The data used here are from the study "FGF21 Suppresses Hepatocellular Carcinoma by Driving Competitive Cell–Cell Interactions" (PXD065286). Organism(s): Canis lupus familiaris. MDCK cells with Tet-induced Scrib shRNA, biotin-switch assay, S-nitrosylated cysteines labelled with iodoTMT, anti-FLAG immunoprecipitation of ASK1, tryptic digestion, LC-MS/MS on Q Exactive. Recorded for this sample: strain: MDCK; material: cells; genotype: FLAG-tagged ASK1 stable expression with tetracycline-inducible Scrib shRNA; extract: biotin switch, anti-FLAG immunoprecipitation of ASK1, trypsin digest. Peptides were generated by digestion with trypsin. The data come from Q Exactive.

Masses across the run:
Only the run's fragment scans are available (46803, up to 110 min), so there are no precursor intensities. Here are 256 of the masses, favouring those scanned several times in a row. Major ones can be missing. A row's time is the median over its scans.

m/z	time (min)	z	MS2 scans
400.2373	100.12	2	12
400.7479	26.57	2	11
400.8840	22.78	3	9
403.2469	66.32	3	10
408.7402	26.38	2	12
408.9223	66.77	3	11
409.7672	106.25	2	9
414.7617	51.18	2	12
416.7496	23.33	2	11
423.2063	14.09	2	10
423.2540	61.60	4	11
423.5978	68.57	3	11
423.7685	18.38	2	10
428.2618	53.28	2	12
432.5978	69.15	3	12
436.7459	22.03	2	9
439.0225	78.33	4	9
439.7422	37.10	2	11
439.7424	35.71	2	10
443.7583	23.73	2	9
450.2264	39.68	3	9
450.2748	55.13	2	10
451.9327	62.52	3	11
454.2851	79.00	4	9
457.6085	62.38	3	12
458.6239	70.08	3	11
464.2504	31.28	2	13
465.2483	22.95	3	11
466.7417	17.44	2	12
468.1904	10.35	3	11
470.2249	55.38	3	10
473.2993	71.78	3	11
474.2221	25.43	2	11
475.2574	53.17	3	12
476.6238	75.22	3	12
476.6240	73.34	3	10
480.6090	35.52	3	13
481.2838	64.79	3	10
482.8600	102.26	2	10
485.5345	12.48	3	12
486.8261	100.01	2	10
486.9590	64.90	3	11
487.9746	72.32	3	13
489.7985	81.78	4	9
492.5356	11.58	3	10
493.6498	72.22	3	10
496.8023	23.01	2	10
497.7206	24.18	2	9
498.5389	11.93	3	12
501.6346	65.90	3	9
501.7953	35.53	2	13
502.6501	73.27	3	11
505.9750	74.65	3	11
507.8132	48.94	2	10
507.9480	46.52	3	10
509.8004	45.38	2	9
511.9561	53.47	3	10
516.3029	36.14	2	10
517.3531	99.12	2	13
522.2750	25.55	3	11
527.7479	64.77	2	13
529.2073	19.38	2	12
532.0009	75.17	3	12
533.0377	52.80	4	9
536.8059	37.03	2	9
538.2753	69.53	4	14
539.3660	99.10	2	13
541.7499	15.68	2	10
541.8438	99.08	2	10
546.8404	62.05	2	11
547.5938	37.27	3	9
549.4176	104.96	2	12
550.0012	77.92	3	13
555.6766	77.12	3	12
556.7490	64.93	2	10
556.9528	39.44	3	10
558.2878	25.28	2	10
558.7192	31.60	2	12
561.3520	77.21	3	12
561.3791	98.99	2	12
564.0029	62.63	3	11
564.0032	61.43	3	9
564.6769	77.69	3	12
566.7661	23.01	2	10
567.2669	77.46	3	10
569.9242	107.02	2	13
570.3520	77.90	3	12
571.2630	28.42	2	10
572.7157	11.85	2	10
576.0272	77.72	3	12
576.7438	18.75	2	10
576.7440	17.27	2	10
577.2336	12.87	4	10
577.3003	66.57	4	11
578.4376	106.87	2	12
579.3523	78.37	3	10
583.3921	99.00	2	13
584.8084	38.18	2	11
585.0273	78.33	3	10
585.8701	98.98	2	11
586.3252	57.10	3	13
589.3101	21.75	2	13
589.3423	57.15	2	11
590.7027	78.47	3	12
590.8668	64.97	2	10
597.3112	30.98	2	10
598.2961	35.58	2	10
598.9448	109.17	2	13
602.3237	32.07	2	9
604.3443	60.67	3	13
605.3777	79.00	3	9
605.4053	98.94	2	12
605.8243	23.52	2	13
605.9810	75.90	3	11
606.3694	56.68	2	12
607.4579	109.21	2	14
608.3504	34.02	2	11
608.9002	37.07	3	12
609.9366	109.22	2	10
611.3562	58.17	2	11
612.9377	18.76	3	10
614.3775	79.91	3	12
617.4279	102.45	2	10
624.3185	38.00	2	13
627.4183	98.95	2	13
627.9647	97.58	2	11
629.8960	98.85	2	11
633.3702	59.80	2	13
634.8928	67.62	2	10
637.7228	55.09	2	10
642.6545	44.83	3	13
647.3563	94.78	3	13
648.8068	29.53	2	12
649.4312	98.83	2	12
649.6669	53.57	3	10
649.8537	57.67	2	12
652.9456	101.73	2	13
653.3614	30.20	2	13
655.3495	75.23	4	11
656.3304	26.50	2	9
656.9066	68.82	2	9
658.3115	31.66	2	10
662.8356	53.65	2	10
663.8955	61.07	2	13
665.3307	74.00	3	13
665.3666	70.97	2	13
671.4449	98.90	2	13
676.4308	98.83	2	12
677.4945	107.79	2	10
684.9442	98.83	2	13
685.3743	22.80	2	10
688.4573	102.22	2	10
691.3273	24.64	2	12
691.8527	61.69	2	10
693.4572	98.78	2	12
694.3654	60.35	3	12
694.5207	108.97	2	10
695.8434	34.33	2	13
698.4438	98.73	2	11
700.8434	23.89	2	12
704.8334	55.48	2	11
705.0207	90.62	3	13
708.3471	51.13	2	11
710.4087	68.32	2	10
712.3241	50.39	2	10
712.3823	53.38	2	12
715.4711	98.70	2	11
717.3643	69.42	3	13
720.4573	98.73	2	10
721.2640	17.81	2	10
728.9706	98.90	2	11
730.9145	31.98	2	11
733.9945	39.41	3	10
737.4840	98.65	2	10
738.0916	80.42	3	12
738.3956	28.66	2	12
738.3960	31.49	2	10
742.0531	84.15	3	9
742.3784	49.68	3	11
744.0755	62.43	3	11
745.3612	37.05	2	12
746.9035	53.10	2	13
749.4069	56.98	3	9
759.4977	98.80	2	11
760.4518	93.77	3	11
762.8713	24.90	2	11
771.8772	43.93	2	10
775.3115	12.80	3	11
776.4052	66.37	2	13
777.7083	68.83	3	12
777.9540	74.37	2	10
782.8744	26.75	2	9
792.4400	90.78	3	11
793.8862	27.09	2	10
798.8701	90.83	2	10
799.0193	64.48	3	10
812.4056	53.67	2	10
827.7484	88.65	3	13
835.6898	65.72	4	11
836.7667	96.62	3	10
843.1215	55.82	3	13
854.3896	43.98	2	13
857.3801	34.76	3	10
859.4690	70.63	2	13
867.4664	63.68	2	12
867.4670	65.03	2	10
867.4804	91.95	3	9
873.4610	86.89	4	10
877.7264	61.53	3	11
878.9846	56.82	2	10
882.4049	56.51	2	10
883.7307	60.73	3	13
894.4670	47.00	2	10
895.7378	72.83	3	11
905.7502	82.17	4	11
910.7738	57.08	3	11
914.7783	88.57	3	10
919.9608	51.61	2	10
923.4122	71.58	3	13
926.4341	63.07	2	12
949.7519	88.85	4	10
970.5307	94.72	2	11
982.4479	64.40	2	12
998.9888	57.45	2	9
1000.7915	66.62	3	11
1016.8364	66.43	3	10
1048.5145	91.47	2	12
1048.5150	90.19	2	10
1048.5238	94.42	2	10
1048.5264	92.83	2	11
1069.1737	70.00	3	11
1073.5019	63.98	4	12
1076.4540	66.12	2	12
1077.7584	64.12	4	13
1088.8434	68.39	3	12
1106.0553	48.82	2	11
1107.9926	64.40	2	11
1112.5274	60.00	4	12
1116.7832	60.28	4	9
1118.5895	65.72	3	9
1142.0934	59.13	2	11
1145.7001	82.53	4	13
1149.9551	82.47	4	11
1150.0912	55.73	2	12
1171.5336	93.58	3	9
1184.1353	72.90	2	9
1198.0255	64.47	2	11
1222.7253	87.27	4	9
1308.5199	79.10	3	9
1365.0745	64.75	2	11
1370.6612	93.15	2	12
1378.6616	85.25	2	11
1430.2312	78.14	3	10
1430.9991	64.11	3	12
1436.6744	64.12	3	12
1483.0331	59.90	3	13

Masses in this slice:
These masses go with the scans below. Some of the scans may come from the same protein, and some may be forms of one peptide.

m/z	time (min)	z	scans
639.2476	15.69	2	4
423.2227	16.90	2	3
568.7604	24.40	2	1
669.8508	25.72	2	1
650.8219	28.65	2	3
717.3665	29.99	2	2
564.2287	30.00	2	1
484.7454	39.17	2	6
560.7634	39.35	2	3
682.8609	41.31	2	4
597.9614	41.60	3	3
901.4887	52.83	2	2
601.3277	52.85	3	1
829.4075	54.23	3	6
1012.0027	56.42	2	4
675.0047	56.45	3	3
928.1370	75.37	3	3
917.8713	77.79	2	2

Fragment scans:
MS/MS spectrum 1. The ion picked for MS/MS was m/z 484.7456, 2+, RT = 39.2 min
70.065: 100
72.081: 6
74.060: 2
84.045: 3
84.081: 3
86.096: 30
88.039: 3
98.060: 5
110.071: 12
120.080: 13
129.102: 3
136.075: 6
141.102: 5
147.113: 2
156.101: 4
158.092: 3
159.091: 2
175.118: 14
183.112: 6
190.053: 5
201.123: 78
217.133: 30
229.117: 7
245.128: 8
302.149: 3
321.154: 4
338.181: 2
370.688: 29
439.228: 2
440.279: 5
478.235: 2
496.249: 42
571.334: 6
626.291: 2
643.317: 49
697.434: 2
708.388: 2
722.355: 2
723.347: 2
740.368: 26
Marked peaks: [(175.118, "y_1"), (338.181, "y_2"), (439.228, "y_3"), (496.249, "y_4"), (643.317, "y_5"), (740.368, "y_6"), (370.688, "y_6²⁺"), (229.117, "b_2"), (158.092, "y_1-NH3"), (321.154, "y_2-NH3"), (478.235, "y_4-H2O"), (626.291, "y_5-NH3"), (722.355, "y_6-H2O"), (723.347, "y_6-NH3"), (88.039, "a_1"), (201.123, "a_2"), (217.133, "int PF-CO"), (245.128, "int PF"), (302.149, "int PFG"), (70.065, "Imm-P"), (74.060, "Imm-T"), (86.096, "Imm-L/I"), (120.080, "Imm-F"), (136.075, "Imm-Y")]
Peptide candidates: {"DLPFGTYR": 0.99}
From: Desmocollin 1 (DSC2, A0A8C0LTT0)

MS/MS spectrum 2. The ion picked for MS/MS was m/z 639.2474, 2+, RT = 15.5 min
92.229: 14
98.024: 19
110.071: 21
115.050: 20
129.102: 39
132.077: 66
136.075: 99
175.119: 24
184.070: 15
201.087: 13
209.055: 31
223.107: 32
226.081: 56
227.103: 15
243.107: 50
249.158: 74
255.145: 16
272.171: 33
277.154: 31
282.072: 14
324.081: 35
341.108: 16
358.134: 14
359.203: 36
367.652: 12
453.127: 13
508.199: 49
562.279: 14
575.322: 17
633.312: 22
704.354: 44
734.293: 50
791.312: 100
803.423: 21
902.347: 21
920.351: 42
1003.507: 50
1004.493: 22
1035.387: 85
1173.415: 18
Marked peaks: [(175.119, "y_1"), (272.171, "y_2"), (359.203, "y_3"), (508.199, "y_4"), (734.293, "y_6"), (367.652, "y_6²⁺"), (791.312, "y_7"), (920.351, "y_8"), (1035.387, "y_9"), (243.107, "b_2"), (358.134, "b_3"), (255.145, "y_2-NH3"), (902.347, "y_8-H2O"), (226.081, "b_2-NH3"), (341.108, "b_3-NH3"), (227.103, "int PE")]
Peptide candidates: {"NQDEGPEC[+45.9877]SPR": 0.90}
From: Desmocollin 1 (DSC2, A0A8C0LTT0)

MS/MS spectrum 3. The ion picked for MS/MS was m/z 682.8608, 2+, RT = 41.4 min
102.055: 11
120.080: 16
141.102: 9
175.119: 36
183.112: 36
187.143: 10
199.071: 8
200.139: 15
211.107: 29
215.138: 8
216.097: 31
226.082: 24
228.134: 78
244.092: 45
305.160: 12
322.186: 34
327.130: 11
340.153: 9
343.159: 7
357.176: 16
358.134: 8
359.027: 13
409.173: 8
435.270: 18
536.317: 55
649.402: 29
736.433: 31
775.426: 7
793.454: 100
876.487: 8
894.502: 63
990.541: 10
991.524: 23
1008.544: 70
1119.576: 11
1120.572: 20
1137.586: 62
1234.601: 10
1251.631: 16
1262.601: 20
Marked peaks: [(175.119, "y_1"), (322.186, "y_2"), (435.270, "y_3"), (536.317, "y_4"), (649.402, "y_5"), (736.433, "y_6"), (793.454, "y_7"), (894.502, "y_8"), (1008.544, "y_9"), (1137.586, "y_10"), (1251.631, "y_11"), (228.134, "b_2"), (357.176, "b_3"), (305.160, "y_2-NH3"), (876.487, "y_8-H2O"), (990.541, "y_9-H2O"), (991.524, "y_9-NH3"), (1119.576, "y_10-H2O"), (1234.601, "y_11-NH3"), (211.107, "b_2-NH3"), (340.153, "b_3-NH3"), (200.139, "a_2"), (187.143, "int IT-CO"), (215.138, "int IT"), (216.097, "int NT"), (226.082, "int NE-H2O"), (244.092, "int NE"), (358.134, "int NEN"), (102.055, "Imm-E"), (120.080, "Imm-F")]
Peptide candidates: {"INENTGSITIFR": 0.99}
From: Desmocollin 1 (DSC2, A0A8C0LTT0)

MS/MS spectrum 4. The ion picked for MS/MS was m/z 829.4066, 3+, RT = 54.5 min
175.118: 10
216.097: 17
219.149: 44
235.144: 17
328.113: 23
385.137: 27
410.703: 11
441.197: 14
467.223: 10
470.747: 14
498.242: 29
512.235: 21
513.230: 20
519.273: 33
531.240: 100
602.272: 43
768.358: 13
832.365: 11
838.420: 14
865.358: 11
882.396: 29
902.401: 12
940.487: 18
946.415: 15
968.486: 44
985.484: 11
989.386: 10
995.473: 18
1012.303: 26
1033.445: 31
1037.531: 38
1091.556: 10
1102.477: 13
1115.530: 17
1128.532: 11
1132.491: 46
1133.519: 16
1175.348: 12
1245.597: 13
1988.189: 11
Marked peaks: [(531.240, "y_5"), (602.272, "y_6"), (832.365, "y_8"), (946.415, "y_9"), (1033.445, "y_10"), (1132.491, "y_11"), (1245.597, "y_12"), (1128.532, "b_10"), (513.230, "y_5-H2O"), (219.149, "a_2"), (328.113, "int PDD"), (385.137, "int PGDD"), (441.197, "int PDDL"), (512.235, "int PDDLA")]
Peptide candidates: {"VFPDDLAQQNLIVSNTEAPGDDK": 0.90}
From: Desmocollin 1 (DSC2, A0A8C0LTT0)

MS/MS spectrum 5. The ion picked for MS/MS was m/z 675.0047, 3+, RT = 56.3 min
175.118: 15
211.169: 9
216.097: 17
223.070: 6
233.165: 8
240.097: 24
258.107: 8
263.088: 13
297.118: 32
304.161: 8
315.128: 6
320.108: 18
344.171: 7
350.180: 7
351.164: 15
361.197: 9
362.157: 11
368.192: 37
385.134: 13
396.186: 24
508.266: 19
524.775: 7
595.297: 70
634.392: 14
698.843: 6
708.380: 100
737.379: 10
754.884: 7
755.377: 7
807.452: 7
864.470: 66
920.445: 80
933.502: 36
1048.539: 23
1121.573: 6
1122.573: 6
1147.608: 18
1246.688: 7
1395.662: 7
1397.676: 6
Marked peaks: [(175.118, "y_1"), (304.161, "y_2"), (920.445, "y_7"), (1048.539, "y_8"), (524.775, "y_8²⁺"), (1147.608, "y_9"), (1395.662, "y_11"), (754.884, "y_12²⁺"), (216.097, "b_2"), (385.134, "b_4-NH3"), (362.157, "int LC[+45.9877]V")]
Peptide candidates: {"TNEGILC[+45.9877]VVKPLNYEER": 0.90}
From: Desmocollin 1 (DSC2, A0A8C0LTT0)

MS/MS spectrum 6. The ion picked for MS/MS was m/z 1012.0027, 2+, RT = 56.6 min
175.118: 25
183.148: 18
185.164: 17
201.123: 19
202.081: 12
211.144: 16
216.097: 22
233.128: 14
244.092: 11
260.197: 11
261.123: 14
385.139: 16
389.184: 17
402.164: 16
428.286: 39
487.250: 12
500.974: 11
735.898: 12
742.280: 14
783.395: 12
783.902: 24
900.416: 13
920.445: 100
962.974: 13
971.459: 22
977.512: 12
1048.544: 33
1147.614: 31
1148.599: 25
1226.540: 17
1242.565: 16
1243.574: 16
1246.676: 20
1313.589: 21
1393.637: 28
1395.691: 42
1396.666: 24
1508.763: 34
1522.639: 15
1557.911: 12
Same neutral mass as scan 5, in a different charge state and at about the same time. The peaks in common include that scan's b_2, y_1, y_7, y_8, y_9 and y_11.
Marked peaks: [(175.118, "y_1"), (920.445, "y_7"), (1048.544, "y_8"), (1147.614, "y_9"), (1246.676, "y_10"), (1395.691, "y_11"), (1508.763, "y_12"), (216.097, "b_2"), (402.164, "b_4"), (385.139, "b_4-NH3")]
Peptide candidates: {"TNEGILC[+45.9877]VVKPLNYEER": 0.90}
From: Desmocollin 1 (DSC2, A0A8C0LTT0)

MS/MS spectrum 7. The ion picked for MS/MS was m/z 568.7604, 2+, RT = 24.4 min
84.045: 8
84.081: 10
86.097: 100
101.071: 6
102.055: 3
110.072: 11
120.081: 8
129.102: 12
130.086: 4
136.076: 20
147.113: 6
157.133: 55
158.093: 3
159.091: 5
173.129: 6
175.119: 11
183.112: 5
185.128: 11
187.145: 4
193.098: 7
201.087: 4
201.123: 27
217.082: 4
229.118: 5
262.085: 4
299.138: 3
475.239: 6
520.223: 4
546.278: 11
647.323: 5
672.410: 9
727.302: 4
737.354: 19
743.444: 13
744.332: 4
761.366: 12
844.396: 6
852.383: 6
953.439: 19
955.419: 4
Marked peaks: [(175.119, "y_1"), (475.239, "y_3"), (546.278, "y_4"), (647.323, "y_5"), (761.366, "y_6"), (229.118, "b_2"), (158.093, "y_1-NH3"), (744.332, "y_6-NH3"), (201.123, "a_2"), (262.085, "int M[Oxidation]N"), (86.097, "Imm-L/I"), (159.091, "Imm-W")]
Peptide candidates: {"DLM[Oxidation]NTANWR": 0.99}
From: Desmocollin 1 (DSC2, A0A8C0LTT0)

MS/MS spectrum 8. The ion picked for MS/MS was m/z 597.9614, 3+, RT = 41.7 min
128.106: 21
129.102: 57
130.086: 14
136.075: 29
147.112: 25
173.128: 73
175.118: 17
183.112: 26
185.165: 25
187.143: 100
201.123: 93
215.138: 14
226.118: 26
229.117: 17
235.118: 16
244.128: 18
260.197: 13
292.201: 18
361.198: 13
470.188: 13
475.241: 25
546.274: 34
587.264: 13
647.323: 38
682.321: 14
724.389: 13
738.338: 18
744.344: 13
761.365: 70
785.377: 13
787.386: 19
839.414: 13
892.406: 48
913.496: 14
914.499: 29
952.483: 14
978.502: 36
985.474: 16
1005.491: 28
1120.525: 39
Compared with scan 7, the neutral mass is about 655.36 Da heavier. Shared peaks include scan 7's y_1, y_3, y_4, y_5 and y_6.
Marked peaks: [(175.118, "y_1"), (361.198, "y_2"), (475.241, "y_3"), (546.274, "y_4"), (647.323, "y_5"), (761.365, "y_6"), (892.406, "y_7"), (1005.491, "y_8"), (1120.525, "y_9"), (682.321, "y_11²⁺"), (201.123, "b_2"), (787.386, "b_7"), (744.344, "y_6-NH3"), (738.338, "y_12-NH3²⁺"), (183.112, "b_2-H2O"), (173.128, "a_2"), (229.117, "int VE"), (244.128, "int DK")]
Peptide candidates: {"VTVEDKDLMNTANWR": 0.99}
From: Desmocollin 1 (DSC2, A0A8C0LTT0)

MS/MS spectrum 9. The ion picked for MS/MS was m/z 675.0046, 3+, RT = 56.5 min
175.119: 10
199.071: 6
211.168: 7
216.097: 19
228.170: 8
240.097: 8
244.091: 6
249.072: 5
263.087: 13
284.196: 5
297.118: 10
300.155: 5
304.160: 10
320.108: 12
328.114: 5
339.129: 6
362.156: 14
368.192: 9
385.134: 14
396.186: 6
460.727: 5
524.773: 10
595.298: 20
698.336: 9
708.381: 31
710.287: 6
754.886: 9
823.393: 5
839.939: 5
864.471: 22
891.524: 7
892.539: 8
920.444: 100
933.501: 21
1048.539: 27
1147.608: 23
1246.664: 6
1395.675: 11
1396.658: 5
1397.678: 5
The same precursor as scan 5 and at about the same time. Recurring here: that scan's y_1, y_2, y_7, y_8, y_8²⁺, y_9, y_11 and y_12²⁺.
Marked peaks: [(175.119, "y_1"), (304.160, "y_2"), (823.393, "y_6"), (920.444, "y_7"), (460.727, "y_7²⁺"), (1048.539, "y_8"), (524.773, "y_8²⁺"), (1147.608, "y_9"), (1246.664, "y_10"), (1395.675, "y_11"), (698.336, "y_11²⁺"), (754.886, "y_12²⁺"), (839.939, "y_14²⁺"), (216.097, "b_2"), (199.071, "b_2-NH3"), (328.114, "b_3-NH3"), (385.134, "b_4-NH3"), (228.170, "int VK"), (244.091, "int NE"), (249.072, "int C[+45.9877]V"), (263.087, "int LC[+45.9877]"), (284.196, "int GIL"), (300.155, "int EGI"), (362.156, "int LC[+45.9877]V")]
Peptide candidates: {"TNEGILC[+45.9877]VVKPLNYEER": 0.90}
From: Desmocollin 1 (DSC2, A0A8C0LTT0)

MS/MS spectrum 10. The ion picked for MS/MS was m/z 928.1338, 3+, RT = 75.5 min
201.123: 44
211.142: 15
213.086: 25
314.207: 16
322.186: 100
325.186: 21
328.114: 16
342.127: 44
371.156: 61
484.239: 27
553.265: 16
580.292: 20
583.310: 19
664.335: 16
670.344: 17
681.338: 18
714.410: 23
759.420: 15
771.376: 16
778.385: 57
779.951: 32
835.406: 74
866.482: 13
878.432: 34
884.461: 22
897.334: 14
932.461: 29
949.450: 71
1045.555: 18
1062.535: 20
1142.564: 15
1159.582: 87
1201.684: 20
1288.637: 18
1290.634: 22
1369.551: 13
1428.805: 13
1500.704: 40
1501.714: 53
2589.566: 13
Marked peaks: [(322.186, "y_2"), (681.338, "y_5"), (778.385, "y_6"), (835.406, "y_7"), (949.450, "y_8"), (1062.535, "y_9"), (1159.582, "y_10"), (580.292, "y_10²⁺"), (1288.637, "y_11"), (1500.704, "y_13"), (201.123, "b_2"), (314.207, "b_3"), (771.376, "b_8"), (884.461, "b_9"), (1142.564, "y_10-NH3"), (211.142, "int PI"), (213.086, "int DP"), (325.186, "int PIN"), (328.114, "int DPD"), (342.127, "int PDE"), (371.156, "int PSAD"), (484.239, "int PSADI"), (583.310, "int PSADIV"), (1501.714, "y_13+i")]
Peptide candidates: {"TVLSPSADIVAIDPDEPINGPPFDFR": 0.99}
From: Desmocollin 1 (DSC2, A0A8C0LTT0)

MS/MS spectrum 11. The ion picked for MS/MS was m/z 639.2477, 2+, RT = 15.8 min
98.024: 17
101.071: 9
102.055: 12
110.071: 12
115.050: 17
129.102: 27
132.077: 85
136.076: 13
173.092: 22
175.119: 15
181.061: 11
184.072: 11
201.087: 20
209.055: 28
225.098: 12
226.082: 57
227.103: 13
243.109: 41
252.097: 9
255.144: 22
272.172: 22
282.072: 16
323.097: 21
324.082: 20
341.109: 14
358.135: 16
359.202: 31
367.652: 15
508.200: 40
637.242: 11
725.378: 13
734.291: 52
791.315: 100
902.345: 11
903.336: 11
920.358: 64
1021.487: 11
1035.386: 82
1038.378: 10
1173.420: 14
Same precursor as scan 2 and at about the same time. Shared peaks include that scan's y_2, y_3, y_4, y_6, y_6²⁺, y_7, y_8 and y_9.
Marked peaks: [(175.119, "y_1"), (272.172, "y_2"), (359.202, "y_3"), (508.200, "y_4"), (637.242, "y_5"), (734.291, "y_6"), (367.652, "y_6²⁺"), (791.315, "y_7"), (920.358, "y_8"), (1035.386, "y_9"), (243.109, "b_2"), (358.135, "b_3"), (255.144, "y_2-NH3"), (902.345, "y_8-H2O"), (903.336, "y_8-NH3"), (225.098, "b_2-H2O"), (226.082, "b_2-NH3"), (341.109, "b_3-NH3"), (227.103, "int PE"), (101.071, "Imm-Q"), (102.055, "Imm-E")]
Peptide candidates: {"NQDEGPEC[+45.9877]SPR": 0.90}
From: Desmocollin 1 (DSC2, A0A8C0LTT0)

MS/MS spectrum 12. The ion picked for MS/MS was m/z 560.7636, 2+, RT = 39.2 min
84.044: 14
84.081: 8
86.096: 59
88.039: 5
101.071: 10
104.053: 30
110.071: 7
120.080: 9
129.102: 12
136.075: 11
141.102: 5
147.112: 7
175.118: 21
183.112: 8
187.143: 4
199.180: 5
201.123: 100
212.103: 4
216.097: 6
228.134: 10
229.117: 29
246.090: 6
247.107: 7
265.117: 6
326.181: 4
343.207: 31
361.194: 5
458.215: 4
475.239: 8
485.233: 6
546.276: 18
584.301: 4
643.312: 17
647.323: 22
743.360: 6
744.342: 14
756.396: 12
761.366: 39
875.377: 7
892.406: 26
Relative to scan 7, this peptide measures about 15.99 Da lighter. Shared peaks include scan 7's b_2, y_1, y_3, y_4, y_5 and y_6.
Marked peaks: [(175.118, "y_1"), (361.194, "y_2"), (475.239, "y_3"), (546.276, "y_4"), (647.323, "y_5"), (761.366, "y_6"), (892.406, "y_7"), (229.117, "b_2"), (458.215, "y_3-NH3"), (743.360, "y_6-H2O"), (744.342, "y_6-NH3"), (875.377, "y_7-NH3"), (88.039, "a_1"), (201.123, "a_2"), (216.097, "int NT"), (246.090, "int MN"), (86.096, "Imm-L/I"), (104.053, "Imm-M")]
Peptide candidates: {"DLMNTANWR": 0.99}
From: Desmocollin 1 (DSC2, A0A8C0LTT0)
Probable co-eluting peptide: VQEQVQTLLGQDPAR/3 at m/z 561.30, with b_2 228.134, y_3 343.207, b_4 485.233, b_5 584.301, y_6 643.312, y_7 756.396

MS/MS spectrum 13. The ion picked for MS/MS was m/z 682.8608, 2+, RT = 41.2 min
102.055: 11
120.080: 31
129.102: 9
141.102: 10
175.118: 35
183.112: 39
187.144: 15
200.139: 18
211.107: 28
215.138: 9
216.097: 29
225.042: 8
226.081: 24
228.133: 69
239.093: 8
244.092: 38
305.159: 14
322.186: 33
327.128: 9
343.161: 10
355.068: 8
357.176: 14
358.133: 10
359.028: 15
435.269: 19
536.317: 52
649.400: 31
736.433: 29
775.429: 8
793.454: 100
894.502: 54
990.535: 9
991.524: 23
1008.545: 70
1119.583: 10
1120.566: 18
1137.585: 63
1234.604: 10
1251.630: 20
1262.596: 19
Same precursor as scan 3 and at about the same time. The peaks in common include that scan's y_4, y_5, y_6, y_7, y_8, y_9, y_10 and y_11.
Marked peaks: [(175.118, "y_1"), (322.186, "y_2"), (435.269, "y_3"), (536.317, "y_4"), (649.400, "y_5"), (736.433, "y_6"), (793.454, "y_7"), (894.502, "y_8"), (1008.545, "y_9"), (1137.585, "y_10"), (1251.630, "y_11"), (228.133, "b_2"), (357.176, "b_3"), (305.159, "y_2-NH3"), (990.535, "y_9-H2O"), (991.524, "y_9-NH3"), (1119.583, "y_10-H2O"), (1120.566, "y_10-NH3"), (1234.604, "y_11-NH3"), (211.107, "b_2-NH3"), (200.139, "a_2"), (187.144, "int IT-CO"), (215.138, "int IT"), (216.097, "int NT"), (226.081, "int NE-H2O"), (244.092, "int NE"), (358.133, "int NEN"), (102.055, "Imm-E"), (120.080, "Imm-F")]
Peptide candidates: {"INENTGSITIFR": 0.99}
From: Desmocollin 1 (DSC2, A0A8C0LTT0)

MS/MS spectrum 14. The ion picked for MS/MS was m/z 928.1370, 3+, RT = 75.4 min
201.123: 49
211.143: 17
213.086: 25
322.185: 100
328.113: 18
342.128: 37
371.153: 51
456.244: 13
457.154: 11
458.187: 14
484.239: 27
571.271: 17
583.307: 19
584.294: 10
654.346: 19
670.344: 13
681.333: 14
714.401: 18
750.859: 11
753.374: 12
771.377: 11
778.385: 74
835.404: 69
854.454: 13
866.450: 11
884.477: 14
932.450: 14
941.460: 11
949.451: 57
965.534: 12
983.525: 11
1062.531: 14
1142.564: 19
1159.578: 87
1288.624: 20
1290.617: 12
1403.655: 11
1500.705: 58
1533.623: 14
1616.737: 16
The same precursor as scan 10 and at about the same time. The peaks in common include that scan's y_5, y_6, y_7, y_8, y_9, y_10, y_11 and y_13.
Marked peaks: [(322.185, "y_2"), (681.333, "y_5"), (778.385, "y_6"), (835.404, "y_7"), (949.451, "y_8"), (1062.531, "y_9"), (1159.578, "y_10"), (1288.624, "y_11"), (1403.655, "y_12"), (1500.705, "y_13"), (750.859, "y_13²⁺"), (201.123, "b_2"), (771.377, "b_8"), (884.477, "b_9"), (983.525, "b_10"), (1142.564, "y_10-NH3"), (941.460, "y_17-NH3²⁺"), (753.374, "b_8-H2O"), (866.450, "b_9-H2O"), (965.534, "b_10-H2O"), (211.143, "int PI"), (213.086, "int DP"), (328.113, "int DPD"), (342.128, "int PDE"), (371.153, "int PSAD"), (457.154, "int DPDE"), (484.239, "int PSADI"), (583.307, "int PSADIV")]
Peptide candidates: {"TVLSPSADIVAIDPDEPINGPPFDFR": 0.99}
From: Desmocollin 1 (DSC2, A0A8C0LTT0)

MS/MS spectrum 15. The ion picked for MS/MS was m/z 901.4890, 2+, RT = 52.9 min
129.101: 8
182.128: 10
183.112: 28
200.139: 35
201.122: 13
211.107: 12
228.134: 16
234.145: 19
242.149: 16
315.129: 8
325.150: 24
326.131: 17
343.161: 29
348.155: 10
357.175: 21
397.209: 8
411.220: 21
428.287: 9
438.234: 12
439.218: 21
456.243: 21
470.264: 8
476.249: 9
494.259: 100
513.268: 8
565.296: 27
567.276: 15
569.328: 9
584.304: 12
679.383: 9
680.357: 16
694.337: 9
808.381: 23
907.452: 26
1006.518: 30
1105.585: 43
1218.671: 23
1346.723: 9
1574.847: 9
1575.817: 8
Marked peaks: [(234.145, "y_2"), (397.209, "y_3"), (494.259, "y_4"), (565.296, "y_5"), (694.337, "y_6"), (808.381, "y_7"), (907.452, "y_8"), (1006.518, "y_9"), (1105.585, "y_10"), (1218.671, "y_11"), (1346.723, "y_12"), (1574.847, "y_14"), (228.134, "b_2"), (343.161, "b_3"), (456.243, "b_4"), (584.304, "b_5"), (129.101, "y_1-H2O"), (476.249, "y_4-H2O"), (211.107, "b_2-NH3"), (325.150, "b_3-H2O"), (326.131, "b_3-NH3"), (438.234, "b_4-H2O"), (439.218, "b_4-NH3"), (567.276, "b_5-NH3"), (679.383, "b_6-H2O"), (680.357, "b_6-NH3"), (200.139, "a_2"), (242.149, "int LQ"), (315.129, "int NEA"), (348.155, "int PYS"), (357.175, "int DLQ")]
Peptide candidates: {"QVDLQIVVVNEAPYSK": 0.99}
From: Desmocollin 1 (DSC2, A0A8C0LTT0)

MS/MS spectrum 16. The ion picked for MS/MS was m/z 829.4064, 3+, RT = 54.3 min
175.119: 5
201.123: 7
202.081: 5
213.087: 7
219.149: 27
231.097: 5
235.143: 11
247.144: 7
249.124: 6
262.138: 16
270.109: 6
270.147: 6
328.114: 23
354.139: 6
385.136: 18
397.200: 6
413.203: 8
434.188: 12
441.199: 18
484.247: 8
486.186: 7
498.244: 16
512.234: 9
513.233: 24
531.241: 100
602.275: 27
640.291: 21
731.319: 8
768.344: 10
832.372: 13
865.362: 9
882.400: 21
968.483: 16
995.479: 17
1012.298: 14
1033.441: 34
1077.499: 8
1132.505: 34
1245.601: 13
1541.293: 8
Same precursor as scan 4 and at about the same time. The peaks in common include that scan's y_5, y_6, y_8, y_10, y_11 and y_12.
Marked peaks: [(262.138, "y_2"), (434.188, "y_4"), (531.241, "y_5"), (602.275, "y_6"), (731.319, "y_7"), (832.372, "y_8"), (1033.441, "y_10"), (1132.505, "y_11"), (1245.601, "y_12"), (247.144, "b_2"), (513.233, "y_5-H2O"), (219.149, "a_2"), (202.081, "int SN"), (213.087, "int PD"), (231.097, "int TE"), (270.109, "int PGD"), (328.114, "int PDD"), (385.136, "int PGDD"), (441.199, "int PDDL"), (484.247, "int QQNL"), (512.234, "int PDDLA"), (640.291, "int PDDLAQ")]
Peptide candidates: {"VFPDDLAQQNLIVSNTEAPGDDK": 0.90}
From: Desmocollin 1 (DSC2, A0A8C0LTT0)

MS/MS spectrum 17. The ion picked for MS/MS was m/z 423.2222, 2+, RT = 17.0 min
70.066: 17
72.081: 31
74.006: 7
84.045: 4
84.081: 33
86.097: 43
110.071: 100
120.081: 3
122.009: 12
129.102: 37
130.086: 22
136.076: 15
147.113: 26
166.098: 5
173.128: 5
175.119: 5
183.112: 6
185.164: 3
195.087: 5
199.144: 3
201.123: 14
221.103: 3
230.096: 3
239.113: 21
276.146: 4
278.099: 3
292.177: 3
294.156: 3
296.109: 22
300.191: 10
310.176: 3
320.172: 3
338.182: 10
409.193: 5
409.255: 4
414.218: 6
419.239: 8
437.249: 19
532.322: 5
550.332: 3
Marked peaks: [(147.113, "y_1"), (296.109, "y_2"), (409.193, "y_3"), (239.113, "b_2"), (338.182, "b_3"), (437.249, "b_4"), (550.332, "b_5"), (129.102, "y_1-H2O"), (130.086, "y_1-NH3"), (278.099, "y_2-H2O"), (221.103, "b_2-H2O"), (320.172, "b_3-H2O"), (419.239, "b_4-H2O"), (532.322, "b_5-H2O"), (409.255, "a_4"), (414.218, "prec-H2O²⁺"), (173.128, "int TV-CO"), (183.112, "int TV-H2O"), (199.144, "int VV"), (201.123, "int TV"), (300.191, "int TVV"), (72.081, "Imm-V"), (84.081, "Imm-K-NH3"), (86.097, "Imm-L/I"), (110.071, "Imm-H")]
Peptide candidates: {"HTVVIC[+45.9877]K": 0.90}
From: Desmocollin 1 (DSC2, A0A8C0LTT0)

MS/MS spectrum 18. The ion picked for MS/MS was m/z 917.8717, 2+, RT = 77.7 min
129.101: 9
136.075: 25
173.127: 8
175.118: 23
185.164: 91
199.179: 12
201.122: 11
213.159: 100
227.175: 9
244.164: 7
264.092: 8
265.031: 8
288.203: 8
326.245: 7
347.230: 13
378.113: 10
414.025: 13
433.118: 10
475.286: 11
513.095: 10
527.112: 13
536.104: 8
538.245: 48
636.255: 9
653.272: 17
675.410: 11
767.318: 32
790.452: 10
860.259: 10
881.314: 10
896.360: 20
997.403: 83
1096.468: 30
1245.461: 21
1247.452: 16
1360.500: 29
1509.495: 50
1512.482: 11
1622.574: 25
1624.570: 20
Marked peaks: [(175.118, "y_1"), (288.203, "y_2"), (538.245, "y_4"), (653.272, "y_5"), (767.318, "y_6"), (896.360, "y_7"), (997.403, "y_8"), (1096.468, "y_9"), (1245.461, "y_10"), (1360.500, "y_11"), (1509.495, "y_12"), (1622.574, "y_13"), (213.159, "b_2"), (326.245, "b_3"), (636.255, "y_5-NH3"), (185.164, "a_2"), (173.127, "int VT-CO"), (199.179, "int LL-CO"), (201.122, "int VT"), (227.175, "int LL"), (265.031, "int C[+45.9877]D"), (378.113, "int LC[+45.9877]D"), (414.025, "int C[+45.9877]DC[+45.9877]"), (513.095, "int C[+45.9877]DC[+45.9877]V"), (527.112, "int LC[+45.9877]DC[+45.9877]")]
Peptide candidates: {"VLLC[+45.9877]DC[+45.9877]VTENDC[+45.9877]TLR": 0.90}
From: Desmocollin 1 (DSC2, A0A8C0LTT0)

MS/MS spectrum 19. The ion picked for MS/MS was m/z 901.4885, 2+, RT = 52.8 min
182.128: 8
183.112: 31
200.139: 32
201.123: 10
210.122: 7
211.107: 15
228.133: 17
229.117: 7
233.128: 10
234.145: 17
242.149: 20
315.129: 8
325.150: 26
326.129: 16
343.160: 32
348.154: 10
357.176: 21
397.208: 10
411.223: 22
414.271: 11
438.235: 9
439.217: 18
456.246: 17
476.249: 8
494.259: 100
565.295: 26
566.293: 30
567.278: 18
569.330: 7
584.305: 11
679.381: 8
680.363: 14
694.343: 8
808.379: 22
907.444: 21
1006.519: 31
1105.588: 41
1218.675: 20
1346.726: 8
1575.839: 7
Same precursor as scan 15 and at about the same time. The peaks in common include scan 15's y_5, y_6, y_7, y_8, y_9, y_10, y_11 and y_12.
Marked peaks: [(234.145, "y_2"), (397.208, "y_3"), (494.259, "y_4"), (565.295, "y_5"), (694.343, "y_6"), (808.379, "y_7"), (907.444, "y_8"), (1006.519, "y_9"), (1105.588, "y_10"), (1218.675, "y_11"), (1346.726, "y_12"), (228.133, "b_2"), (343.160, "b_3"), (456.246, "b_4"), (584.305, "b_5"), (476.249, "y_4-H2O"), (210.122, "b_2-H2O"), (211.107, "b_2-NH3"), (325.150, "b_3-H2O"), (326.129, "b_3-NH3"), (438.235, "b_4-H2O"), (439.217, "b_4-NH3"), (566.293, "b_5-H2O"), (567.278, "b_5-NH3"), (679.381, "b_6-H2O"), (680.363, "b_6-NH3"), (200.139, "a_2"), (201.123, "int DL-CO"), (229.117, "int DL"), (242.149, "int LQ"), (315.129, "int NEA"), (348.154, "int PYS"), (357.176, "int DLQ")]
Peptide candidates: {"QVDLQIVVVNEAPYSK": 0.99}
From: Desmocollin 1 (DSC2, A0A8C0LTT0)

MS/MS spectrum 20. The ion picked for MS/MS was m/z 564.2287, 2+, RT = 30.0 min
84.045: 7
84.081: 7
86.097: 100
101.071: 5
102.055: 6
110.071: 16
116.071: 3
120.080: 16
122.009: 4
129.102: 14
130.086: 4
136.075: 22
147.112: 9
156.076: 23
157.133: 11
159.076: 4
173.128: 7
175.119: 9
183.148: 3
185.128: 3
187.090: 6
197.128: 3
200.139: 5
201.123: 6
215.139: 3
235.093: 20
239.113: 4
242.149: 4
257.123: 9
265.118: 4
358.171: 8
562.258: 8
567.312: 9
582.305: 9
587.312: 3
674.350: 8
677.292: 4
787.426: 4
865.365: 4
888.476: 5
Marked peaks: [(156.076, "y_1"), (257.123, "y_2"), (358.171, "y_3"), (562.258, "y_5"), (677.292, "y_6"), (865.365, "y_8"), (239.113, "y_2-H2O"), (235.093, "a_2"), (86.097, "Imm-L/I"), (110.071, "Imm-H"), (120.080, "Imm-F")]
Peptide candidates: {"IC[+45.9877]STDGFTTH": 0.90}
From: Desmocollin 1 (DSC2, A0A8C0LTT0)

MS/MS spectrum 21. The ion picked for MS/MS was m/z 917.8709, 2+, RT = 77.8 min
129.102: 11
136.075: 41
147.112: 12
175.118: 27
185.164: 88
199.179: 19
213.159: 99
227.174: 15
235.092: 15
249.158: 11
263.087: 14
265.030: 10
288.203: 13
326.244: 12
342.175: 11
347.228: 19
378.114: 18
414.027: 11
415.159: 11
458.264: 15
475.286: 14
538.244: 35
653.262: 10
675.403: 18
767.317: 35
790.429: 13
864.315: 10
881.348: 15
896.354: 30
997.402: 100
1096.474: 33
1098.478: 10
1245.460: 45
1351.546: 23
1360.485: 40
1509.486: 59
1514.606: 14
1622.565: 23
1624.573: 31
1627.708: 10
Same precursor as scan 18 and at about the same time. Shared peaks include that scan's y_6, y_7, y_8, y_9, y_10, y_11, y_12 and y_13.
Marked peaks: [(175.118, "y_1"), (288.203, "y_2"), (538.244, "y_4"), (653.262, "y_5"), (767.317, "y_6"), (896.354, "y_7"), (997.402, "y_8"), (1096.474, "y_9"), (1245.460, "y_10"), (1360.485, "y_11"), (1509.486, "y_12"), (1622.565, "y_13"), (213.159, "b_2"), (326.244, "b_3"), (185.164, "a_2"), (199.179, "int LL-CO"), (227.174, "int LL"), (235.092, "int LC[+45.9877]-CO"), (263.087, "int LC[+45.9877]"), (265.030, "int C[+45.9877]D"), (378.114, "int LC[+45.9877]D"), (414.027, "int C[+45.9877]DC[+45.9877]")]
Peptide candidates: {"VLLC[+45.9877]DC[+45.9877]VTENDC[+45.9877]TLR": 0.90}
From: Desmocollin 1 (DSC2, A0A8C0LTT0)

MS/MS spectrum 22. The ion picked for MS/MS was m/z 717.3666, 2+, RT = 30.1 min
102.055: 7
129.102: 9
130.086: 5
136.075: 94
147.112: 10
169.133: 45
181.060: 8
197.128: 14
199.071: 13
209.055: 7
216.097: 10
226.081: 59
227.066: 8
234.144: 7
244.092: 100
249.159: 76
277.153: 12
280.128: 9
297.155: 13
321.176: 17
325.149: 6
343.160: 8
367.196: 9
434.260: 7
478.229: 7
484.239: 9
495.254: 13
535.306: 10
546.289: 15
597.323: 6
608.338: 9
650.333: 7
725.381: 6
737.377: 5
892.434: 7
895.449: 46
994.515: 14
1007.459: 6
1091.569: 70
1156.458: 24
Marked peaks: [(147.112, "y_1"), (367.196, "y_3"), (495.254, "y_4"), (608.338, "y_5"), (737.377, "y_6"), (895.449, "y_8"), (994.515, "y_9"), (1091.569, "y_10"), (546.289, "y_10²⁺"), (244.092, "b_2"), (343.160, "b_3"), (129.102, "y_1-H2O"), (130.086, "y_1-NH3"), (478.229, "y_4-NH3"), (226.081, "b_2-H2O"), (227.066, "b_2-NH3"), (325.149, "b_3-H2O"), (102.055, "a_1"), (216.097, "a_2"), (169.133, "int VP-CO"), (197.128, "int VP"), (484.239, "int PVGTE"), (597.323, "int PVGTEI"), (136.075, "Imm-Y")]
Peptide candidates: {"ENVPVGTEIQGYK": 0.99}
From: Desmocollin 1 (DSC2, A0A8C0LTT0)

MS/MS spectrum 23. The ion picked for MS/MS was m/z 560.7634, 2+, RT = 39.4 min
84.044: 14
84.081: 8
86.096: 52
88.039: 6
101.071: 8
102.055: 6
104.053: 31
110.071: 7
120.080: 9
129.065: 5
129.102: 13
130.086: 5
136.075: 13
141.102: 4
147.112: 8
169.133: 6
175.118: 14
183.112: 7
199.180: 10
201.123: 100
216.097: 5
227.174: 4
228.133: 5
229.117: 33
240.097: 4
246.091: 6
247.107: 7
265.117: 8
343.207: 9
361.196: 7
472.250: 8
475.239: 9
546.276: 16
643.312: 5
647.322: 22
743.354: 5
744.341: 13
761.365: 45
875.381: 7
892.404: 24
Same precursor as scan 12 and at about the same time. Shared peaks include that scan's b_2, y_1, y_2, y_3, y_4, y_5, y_6 and y_7.
Marked peaks: [(175.118, "y_1"), (361.196, "y_2"), (475.239, "y_3"), (546.276, "y_4"), (647.322, "y_5"), (761.365, "y_6"), (892.404, "y_7"), (229.117, "b_2"), (743.354, "y_6-H2O"), (744.341, "y_6-NH3"), (875.381, "y_7-NH3"), (88.039, "a_1"), (201.123, "a_2"), (216.097, "int NT"), (246.091, "int MN"), (86.096, "Imm-L/I"), (104.053, "Imm-M")]
Peptide candidates: {"DLMNTANWR": 0.99}
From: Desmocollin 1 (DSC2, A0A8C0LTT0)

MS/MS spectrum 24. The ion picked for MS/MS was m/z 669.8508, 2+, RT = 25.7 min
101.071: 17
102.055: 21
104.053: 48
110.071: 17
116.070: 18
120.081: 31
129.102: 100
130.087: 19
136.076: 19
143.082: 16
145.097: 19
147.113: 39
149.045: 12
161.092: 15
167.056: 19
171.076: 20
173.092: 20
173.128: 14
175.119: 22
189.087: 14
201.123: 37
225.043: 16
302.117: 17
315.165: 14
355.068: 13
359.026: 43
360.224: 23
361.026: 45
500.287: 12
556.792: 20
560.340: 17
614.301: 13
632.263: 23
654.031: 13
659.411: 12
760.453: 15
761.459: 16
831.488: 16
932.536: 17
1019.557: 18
Marked peaks: [(147.113, "y_1"), (360.224, "y_3"), (560.340, "y_5"), (659.411, "y_6"), (760.453, "y_7"), (831.488, "y_8"), (932.536, "y_9"), (1019.557, "y_10"), (189.087, "b_2"), (129.102, "y_1-H2O"), (130.087, "y_1-NH3"), (171.076, "b_2-H2O"), (302.117, "b_3-H2O"), (161.092, "a_2"), (315.165, "int TVN"), (104.053, "Imm-M")]
Peptide candidates: {"STMSTATVTVNVK": 0.99}
From: Desmocollin 1 (DSC2, A0A8C0LTT0)

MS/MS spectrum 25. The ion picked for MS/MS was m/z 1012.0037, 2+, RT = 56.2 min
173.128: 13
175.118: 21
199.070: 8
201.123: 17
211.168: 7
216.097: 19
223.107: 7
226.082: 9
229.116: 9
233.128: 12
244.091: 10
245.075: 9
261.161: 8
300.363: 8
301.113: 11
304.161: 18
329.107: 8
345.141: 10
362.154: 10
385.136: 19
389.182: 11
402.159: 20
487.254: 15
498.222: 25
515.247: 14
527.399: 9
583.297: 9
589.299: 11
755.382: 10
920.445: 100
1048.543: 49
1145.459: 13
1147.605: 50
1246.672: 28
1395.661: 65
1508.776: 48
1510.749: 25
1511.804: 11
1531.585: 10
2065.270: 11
The same neutral mass as scan 5, in a different charge state and at about the same time. Recurring here: that scan's b_2, y_1, y_2, y_7, y_8, y_9 and y_11.
Marked peaks: [(175.118, "y_1"), (304.161, "y_2"), (920.445, "y_7"), (1048.543, "y_8"), (1147.605, "y_9"), (1246.672, "y_10"), (1395.661, "y_11"), (1508.776, "y_12"), (216.097, "b_2"), (345.141, "b_3"), (402.159, "b_4"), (515.247, "b_5"), (199.070, "b_2-NH3"), (385.136, "b_4-NH3"), (498.222, "b_5-NH3"), (487.254, "a_5"), (226.082, "int NE-H2O"), (244.091, "int NE"), (301.113, "int NEG"), (362.154, "int LC[+45.9877]V")]
Peptide candidates: {"TNEGILC[+45.9877]VVKPLNYEER": 0.90}
From: Desmocollin 1 (DSC2, A0A8C0LTT0)

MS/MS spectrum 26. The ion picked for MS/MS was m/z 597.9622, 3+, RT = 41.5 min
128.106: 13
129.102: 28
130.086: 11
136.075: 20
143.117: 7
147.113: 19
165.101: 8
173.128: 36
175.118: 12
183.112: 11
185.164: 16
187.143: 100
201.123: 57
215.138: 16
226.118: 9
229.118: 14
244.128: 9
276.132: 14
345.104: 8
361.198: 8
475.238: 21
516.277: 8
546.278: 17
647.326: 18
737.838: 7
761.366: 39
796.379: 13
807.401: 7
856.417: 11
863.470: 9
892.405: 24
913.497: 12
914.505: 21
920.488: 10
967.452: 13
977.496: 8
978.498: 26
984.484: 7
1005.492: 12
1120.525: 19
The same precursor as scan 8 and at about the same time. Recurring here: scan 8's y_2, y_3, y_4, y_5, y_6, y_7, y_8 and y_9.
Marked peaks: [(175.118, "y_1"), (361.198, "y_2"), (475.238, "y_3"), (546.278, "y_4"), (647.326, "y_5"), (761.366, "y_6"), (892.405, "y_7"), (1005.492, "y_8"), (1120.525, "y_9"), (796.379, "y_13²⁺"), (201.123, "b_2"), (737.838, "y_12-H2O²⁺"), (183.112, "b_2-H2O"), (173.128, "a_2"), (229.118, "int VE"), (244.128, "int DK")]
Peptide candidates: {"VTVEDKDLMNTANWR": 0.99}
From: Desmocollin 1 (DSC2, A0A8C0LTT0)

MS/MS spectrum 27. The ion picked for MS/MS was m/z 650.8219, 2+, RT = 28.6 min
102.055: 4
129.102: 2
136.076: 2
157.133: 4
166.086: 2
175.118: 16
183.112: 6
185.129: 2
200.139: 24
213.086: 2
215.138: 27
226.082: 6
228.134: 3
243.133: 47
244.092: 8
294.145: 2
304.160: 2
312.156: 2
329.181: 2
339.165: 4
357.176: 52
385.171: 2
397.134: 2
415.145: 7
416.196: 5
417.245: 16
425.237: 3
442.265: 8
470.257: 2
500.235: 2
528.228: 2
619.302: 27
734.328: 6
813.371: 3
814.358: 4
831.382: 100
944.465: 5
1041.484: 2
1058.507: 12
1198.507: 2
Marked peaks: [(175.118, "y_1"), (304.160, "y_2"), (417.245, "y_3"), (619.302, "y_5"), (734.328, "y_6"), (831.382, "y_7"), (416.196, "y_7²⁺"), (944.465, "y_8"), (1058.507, "y_9"), (243.133, "b_2"), (357.176, "b_3"), (470.257, "b_4"), (813.371, "y_7-H2O"), (814.358, "y_7-NH3"), (1041.484, "y_9-NH3"), (339.165, "b_3-H2O"), (215.138, "a_2"), (329.181, "a_3"), (442.265, "a_4"), (200.139, "int NI-CO"), (213.086, "int PD"), (226.082, "int EN-H2O"), (228.134, "int NI"), (244.092, "int EN"), (415.145, "int PDSD"), (528.228, "int PDSDI"), (102.055, "Imm-E")]
Peptide candidates: {"LENIPDSDIER": 0.99}
From: Desmocollin 1 (DSC2, A0A8C0LTT0)

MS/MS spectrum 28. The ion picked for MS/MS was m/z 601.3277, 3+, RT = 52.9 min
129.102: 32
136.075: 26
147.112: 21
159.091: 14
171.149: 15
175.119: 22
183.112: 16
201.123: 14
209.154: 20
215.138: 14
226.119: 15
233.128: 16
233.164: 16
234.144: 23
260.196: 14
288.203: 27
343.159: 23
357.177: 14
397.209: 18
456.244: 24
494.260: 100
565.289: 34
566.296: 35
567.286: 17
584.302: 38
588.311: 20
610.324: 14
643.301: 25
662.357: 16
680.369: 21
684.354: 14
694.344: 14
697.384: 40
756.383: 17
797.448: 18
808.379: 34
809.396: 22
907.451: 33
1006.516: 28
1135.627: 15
Same neutral mass as scan 19, at another charge and at about the same time. The peaks in common include that scan's y_2, y_3, y_4, y_5, y_6, y_7, y_8 and y_9.
Marked peaks: [(147.112, "y_1"), (234.144, "y_2"), (397.209, "y_3"), (494.260, "y_4"), (565.289, "y_5"), (694.344, "y_6"), (808.379, "y_7"), (907.451, "y_8"), (1006.516, "y_9"), (343.159, "b_3"), (456.244, "b_4"), (584.302, "b_5"), (697.384, "b_6"), (129.102, "y_1-H2O"), (566.296, "b_5-H2O"), (357.177, "int DLQ"), (136.075, "Imm-Y")]
Peptide candidates: {"QVDLQIVVVNEAPYSK": 0.99}
From: Desmocollin 1 (DSC2, A0A8C0LTT0)

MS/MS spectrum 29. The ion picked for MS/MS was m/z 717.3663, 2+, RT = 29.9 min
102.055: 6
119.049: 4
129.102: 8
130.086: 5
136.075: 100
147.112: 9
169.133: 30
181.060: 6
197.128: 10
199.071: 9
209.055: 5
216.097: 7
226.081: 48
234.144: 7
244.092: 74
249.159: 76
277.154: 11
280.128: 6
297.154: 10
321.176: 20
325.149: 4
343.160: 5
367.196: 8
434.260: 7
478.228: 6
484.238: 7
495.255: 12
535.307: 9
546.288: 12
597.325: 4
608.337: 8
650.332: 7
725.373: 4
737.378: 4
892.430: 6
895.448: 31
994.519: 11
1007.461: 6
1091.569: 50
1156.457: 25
Same precursor as scan 22 and at about the same time. Shared peaks include scan 22's y_3, y_4, y_5, y_6, y_8, y_9, y_10 and y_10²⁺.
Marked peaks: [(147.112, "y_1"), (367.196, "y_3"), (495.255, "y_4"), (608.337, "y_5"), (737.378, "y_6"), (895.448, "y_8"), (994.519, "y_9"), (1091.569, "y_10"), (546.288, "y_10²⁺"), (244.092, "b_2"), (343.160, "b_3"), (129.102, "y_1-H2O"), (130.086, "y_1-NH3"), (478.228, "y_4-NH3"), (226.081, "b_2-H2O"), (325.149, "b_3-H2O"), (102.055, "a_1"), (216.097, "a_2"), (169.133, "int VP-CO"), (197.128, "int VP"), (484.238, "int PVGTE"), (597.325, "int PVGTEI"), (136.075, "Imm-Y")]
Peptide candidates: {"ENVPVGTEIQGYK": 0.99}
From: Desmocollin 1 (DSC2, A0A8C0LTT0)

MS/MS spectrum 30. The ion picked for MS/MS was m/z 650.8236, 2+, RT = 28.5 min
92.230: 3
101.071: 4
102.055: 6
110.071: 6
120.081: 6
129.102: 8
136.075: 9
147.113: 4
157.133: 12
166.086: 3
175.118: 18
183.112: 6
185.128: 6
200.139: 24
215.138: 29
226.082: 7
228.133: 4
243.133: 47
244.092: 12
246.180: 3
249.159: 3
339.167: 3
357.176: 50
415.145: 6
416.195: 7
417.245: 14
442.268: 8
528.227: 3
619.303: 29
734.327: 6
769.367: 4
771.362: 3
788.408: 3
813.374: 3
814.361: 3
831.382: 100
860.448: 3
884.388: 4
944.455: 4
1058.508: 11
The same precursor as scan 27 and at about the same time. The peaks in common include scan 27's b_3, y_1, y_3, y_5, y_6, y_7, y_7²⁺ and y_9.
Marked peaks: [(175.118, "y_1"), (417.245, "y_3"), (619.303, "y_5"), (734.327, "y_6"), (831.382, "y_7"), (416.195, "y_7²⁺"), (1058.508, "y_9"), (243.133, "b_2"), (357.176, "b_3"), (769.367, "b_7"), (813.374, "y_7-H2O"), (814.361, "y_7-NH3"), (339.167, "b_3-H2O"), (215.138, "a_2"), (200.139, "int NI-CO"), (226.082, "int EN-H2O"), (228.133, "int NI"), (244.092, "int EN"), (415.145, "int PDSD"), (528.227, "int PDSDI"), (102.055, "Imm-E")]
Peptide candidates: {"LENIPDSDIER": 0.99}
From: Desmocollin 1 (DSC2, A0A8C0LTT0)

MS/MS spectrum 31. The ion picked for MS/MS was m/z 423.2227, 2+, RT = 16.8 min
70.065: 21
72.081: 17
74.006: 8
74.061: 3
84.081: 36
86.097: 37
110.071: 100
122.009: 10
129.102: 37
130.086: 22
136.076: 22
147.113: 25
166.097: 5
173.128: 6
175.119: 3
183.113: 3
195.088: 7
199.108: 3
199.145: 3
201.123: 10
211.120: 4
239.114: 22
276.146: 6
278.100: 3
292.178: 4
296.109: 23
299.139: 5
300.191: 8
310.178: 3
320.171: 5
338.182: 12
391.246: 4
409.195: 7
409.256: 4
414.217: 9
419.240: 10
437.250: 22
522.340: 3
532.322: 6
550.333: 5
The same precursor as scan 17 and at about the same time. The peaks in common include scan 17's b_2, b_3, b_4, b_5, y_1, y_2 and y_3.
Marked peaks: [(147.113, "y_1"), (296.109, "y_2"), (409.195, "y_3"), (239.114, "b_2"), (338.182, "b_3"), (437.250, "b_4"), (550.333, "b_5"), (129.102, "y_1-H2O"), (130.086, "y_1-NH3"), (278.100, "y_2-H2O"), (320.171, "b_3-H2O"), (419.240, "b_4-H2O"), (532.322, "b_5-H2O"), (211.120, "a_2"), (409.256, "a_4"), (522.340, "a_5"), (414.217, "prec-H2O²⁺"), (173.128, "int TV-CO"), (183.113, "int TV-H2O"), (199.145, "int VV"), (201.123, "int TV"), (300.191, "int TVV"), (72.081, "Imm-V"), (74.061, "Imm-T"), (84.081, "Imm-K-NH3"), (86.097, "Imm-L/I"), (110.071, "Imm-H")]
Peptide candidates: {"HTVVIC[+45.9877]K": 0.90}
From: Desmocollin 1 (DSC2, A0A8C0LTT0)

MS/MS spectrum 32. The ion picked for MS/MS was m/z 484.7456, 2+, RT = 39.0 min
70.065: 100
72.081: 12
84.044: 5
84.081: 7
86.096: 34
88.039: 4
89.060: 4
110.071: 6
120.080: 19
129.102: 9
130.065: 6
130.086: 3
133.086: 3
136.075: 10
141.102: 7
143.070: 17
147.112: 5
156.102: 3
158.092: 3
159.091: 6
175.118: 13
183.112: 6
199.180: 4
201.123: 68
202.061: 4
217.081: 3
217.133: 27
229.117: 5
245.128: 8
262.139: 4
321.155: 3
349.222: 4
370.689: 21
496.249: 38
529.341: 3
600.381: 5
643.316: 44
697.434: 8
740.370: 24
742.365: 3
The same precursor as scan 1 and at about the same time. Recurring here: scan 1's b_2, y_1, y_4, y_5, y_6 and y_6²⁺.
Marked peaks: [(175.118, "y_1"), (496.249, "y_4"), (643.316, "y_5"), (740.370, "y_6"), (370.689, "y_6²⁺"), (229.117, "b_2"), (158.092, "y_1-NH3"), (321.155, "y_2-NH3"), (88.039, "a_1"), (201.123, "a_2"), (217.133, "int PF-CO"), (245.128, "int PF"), (70.065, "Imm-P"), (86.096, "Imm-L/I"), (120.080, "Imm-F"), (136.075, "Imm-Y")]
Peptide candidates: {"DLPFGTYR": 0.98}
From: Desmocollin 1 (DSC2, A0A8C0LTT0)

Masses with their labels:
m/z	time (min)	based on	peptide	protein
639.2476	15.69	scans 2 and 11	NQDEGPEC[+45.9877]SPR	DSC2
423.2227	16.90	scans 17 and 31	HTVVIC[+45.9877]K	DSC2
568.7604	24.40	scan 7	DLM[Oxidation]NTANWR	DSC2
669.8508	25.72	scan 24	STMSTATVTVNVK	DSC2
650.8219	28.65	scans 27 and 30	LENIPDSDIER	DSC2
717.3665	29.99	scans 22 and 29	ENVPVGTEIQGYK	DSC2
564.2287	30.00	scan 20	IC[+45.9877]STDGFTTH	DSC2
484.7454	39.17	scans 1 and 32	DLPFGTYR	DSC2
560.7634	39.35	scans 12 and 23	DLMNTANWR	DSC2
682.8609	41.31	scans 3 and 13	INENTGSITIFR	DSC2
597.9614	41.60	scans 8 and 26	VTVEDKDLMNTANWR	DSC2
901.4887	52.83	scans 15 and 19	QVDLQIVVVNEAPYSK	DSC2
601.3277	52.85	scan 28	QVDLQIVVVNEAPYSK	DSC2
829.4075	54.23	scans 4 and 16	VFPDDLAQQNLIVSNTEAPGDDK	DSC2
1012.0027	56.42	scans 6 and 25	TNEGILC[+45.9877]VVKPLNYEER	DSC2
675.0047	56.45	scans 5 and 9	TNEGILC[+45.9877]VVKPLNYEER	DSC2
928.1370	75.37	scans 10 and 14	TVLSPSADIVAIDPDEPINGPPFDFR	DSC2
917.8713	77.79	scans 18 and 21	VLLC[+45.9877]DC[+45.9877]VTENDC[+45.9877]TLR	DSC2

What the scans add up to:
- Scans 1, 2, 3, 4, 5, 6, 7, 8, 9, 10, 11, 12, 13, 14, 15, 16, 17, 18, 19, 20, 21, 22, 23, 24, 25, 26, 27, 28, 29, 30, 31 and 32: 15 peptides of Desmocollin 1 (DSC2, A0A8C0LTT0). These scans cover residues 375-389, 411-427, 429-444, 450-473, 481-493, 519-530, 579-622, 641-648, 667-681 and 728-760 of its 902 residues.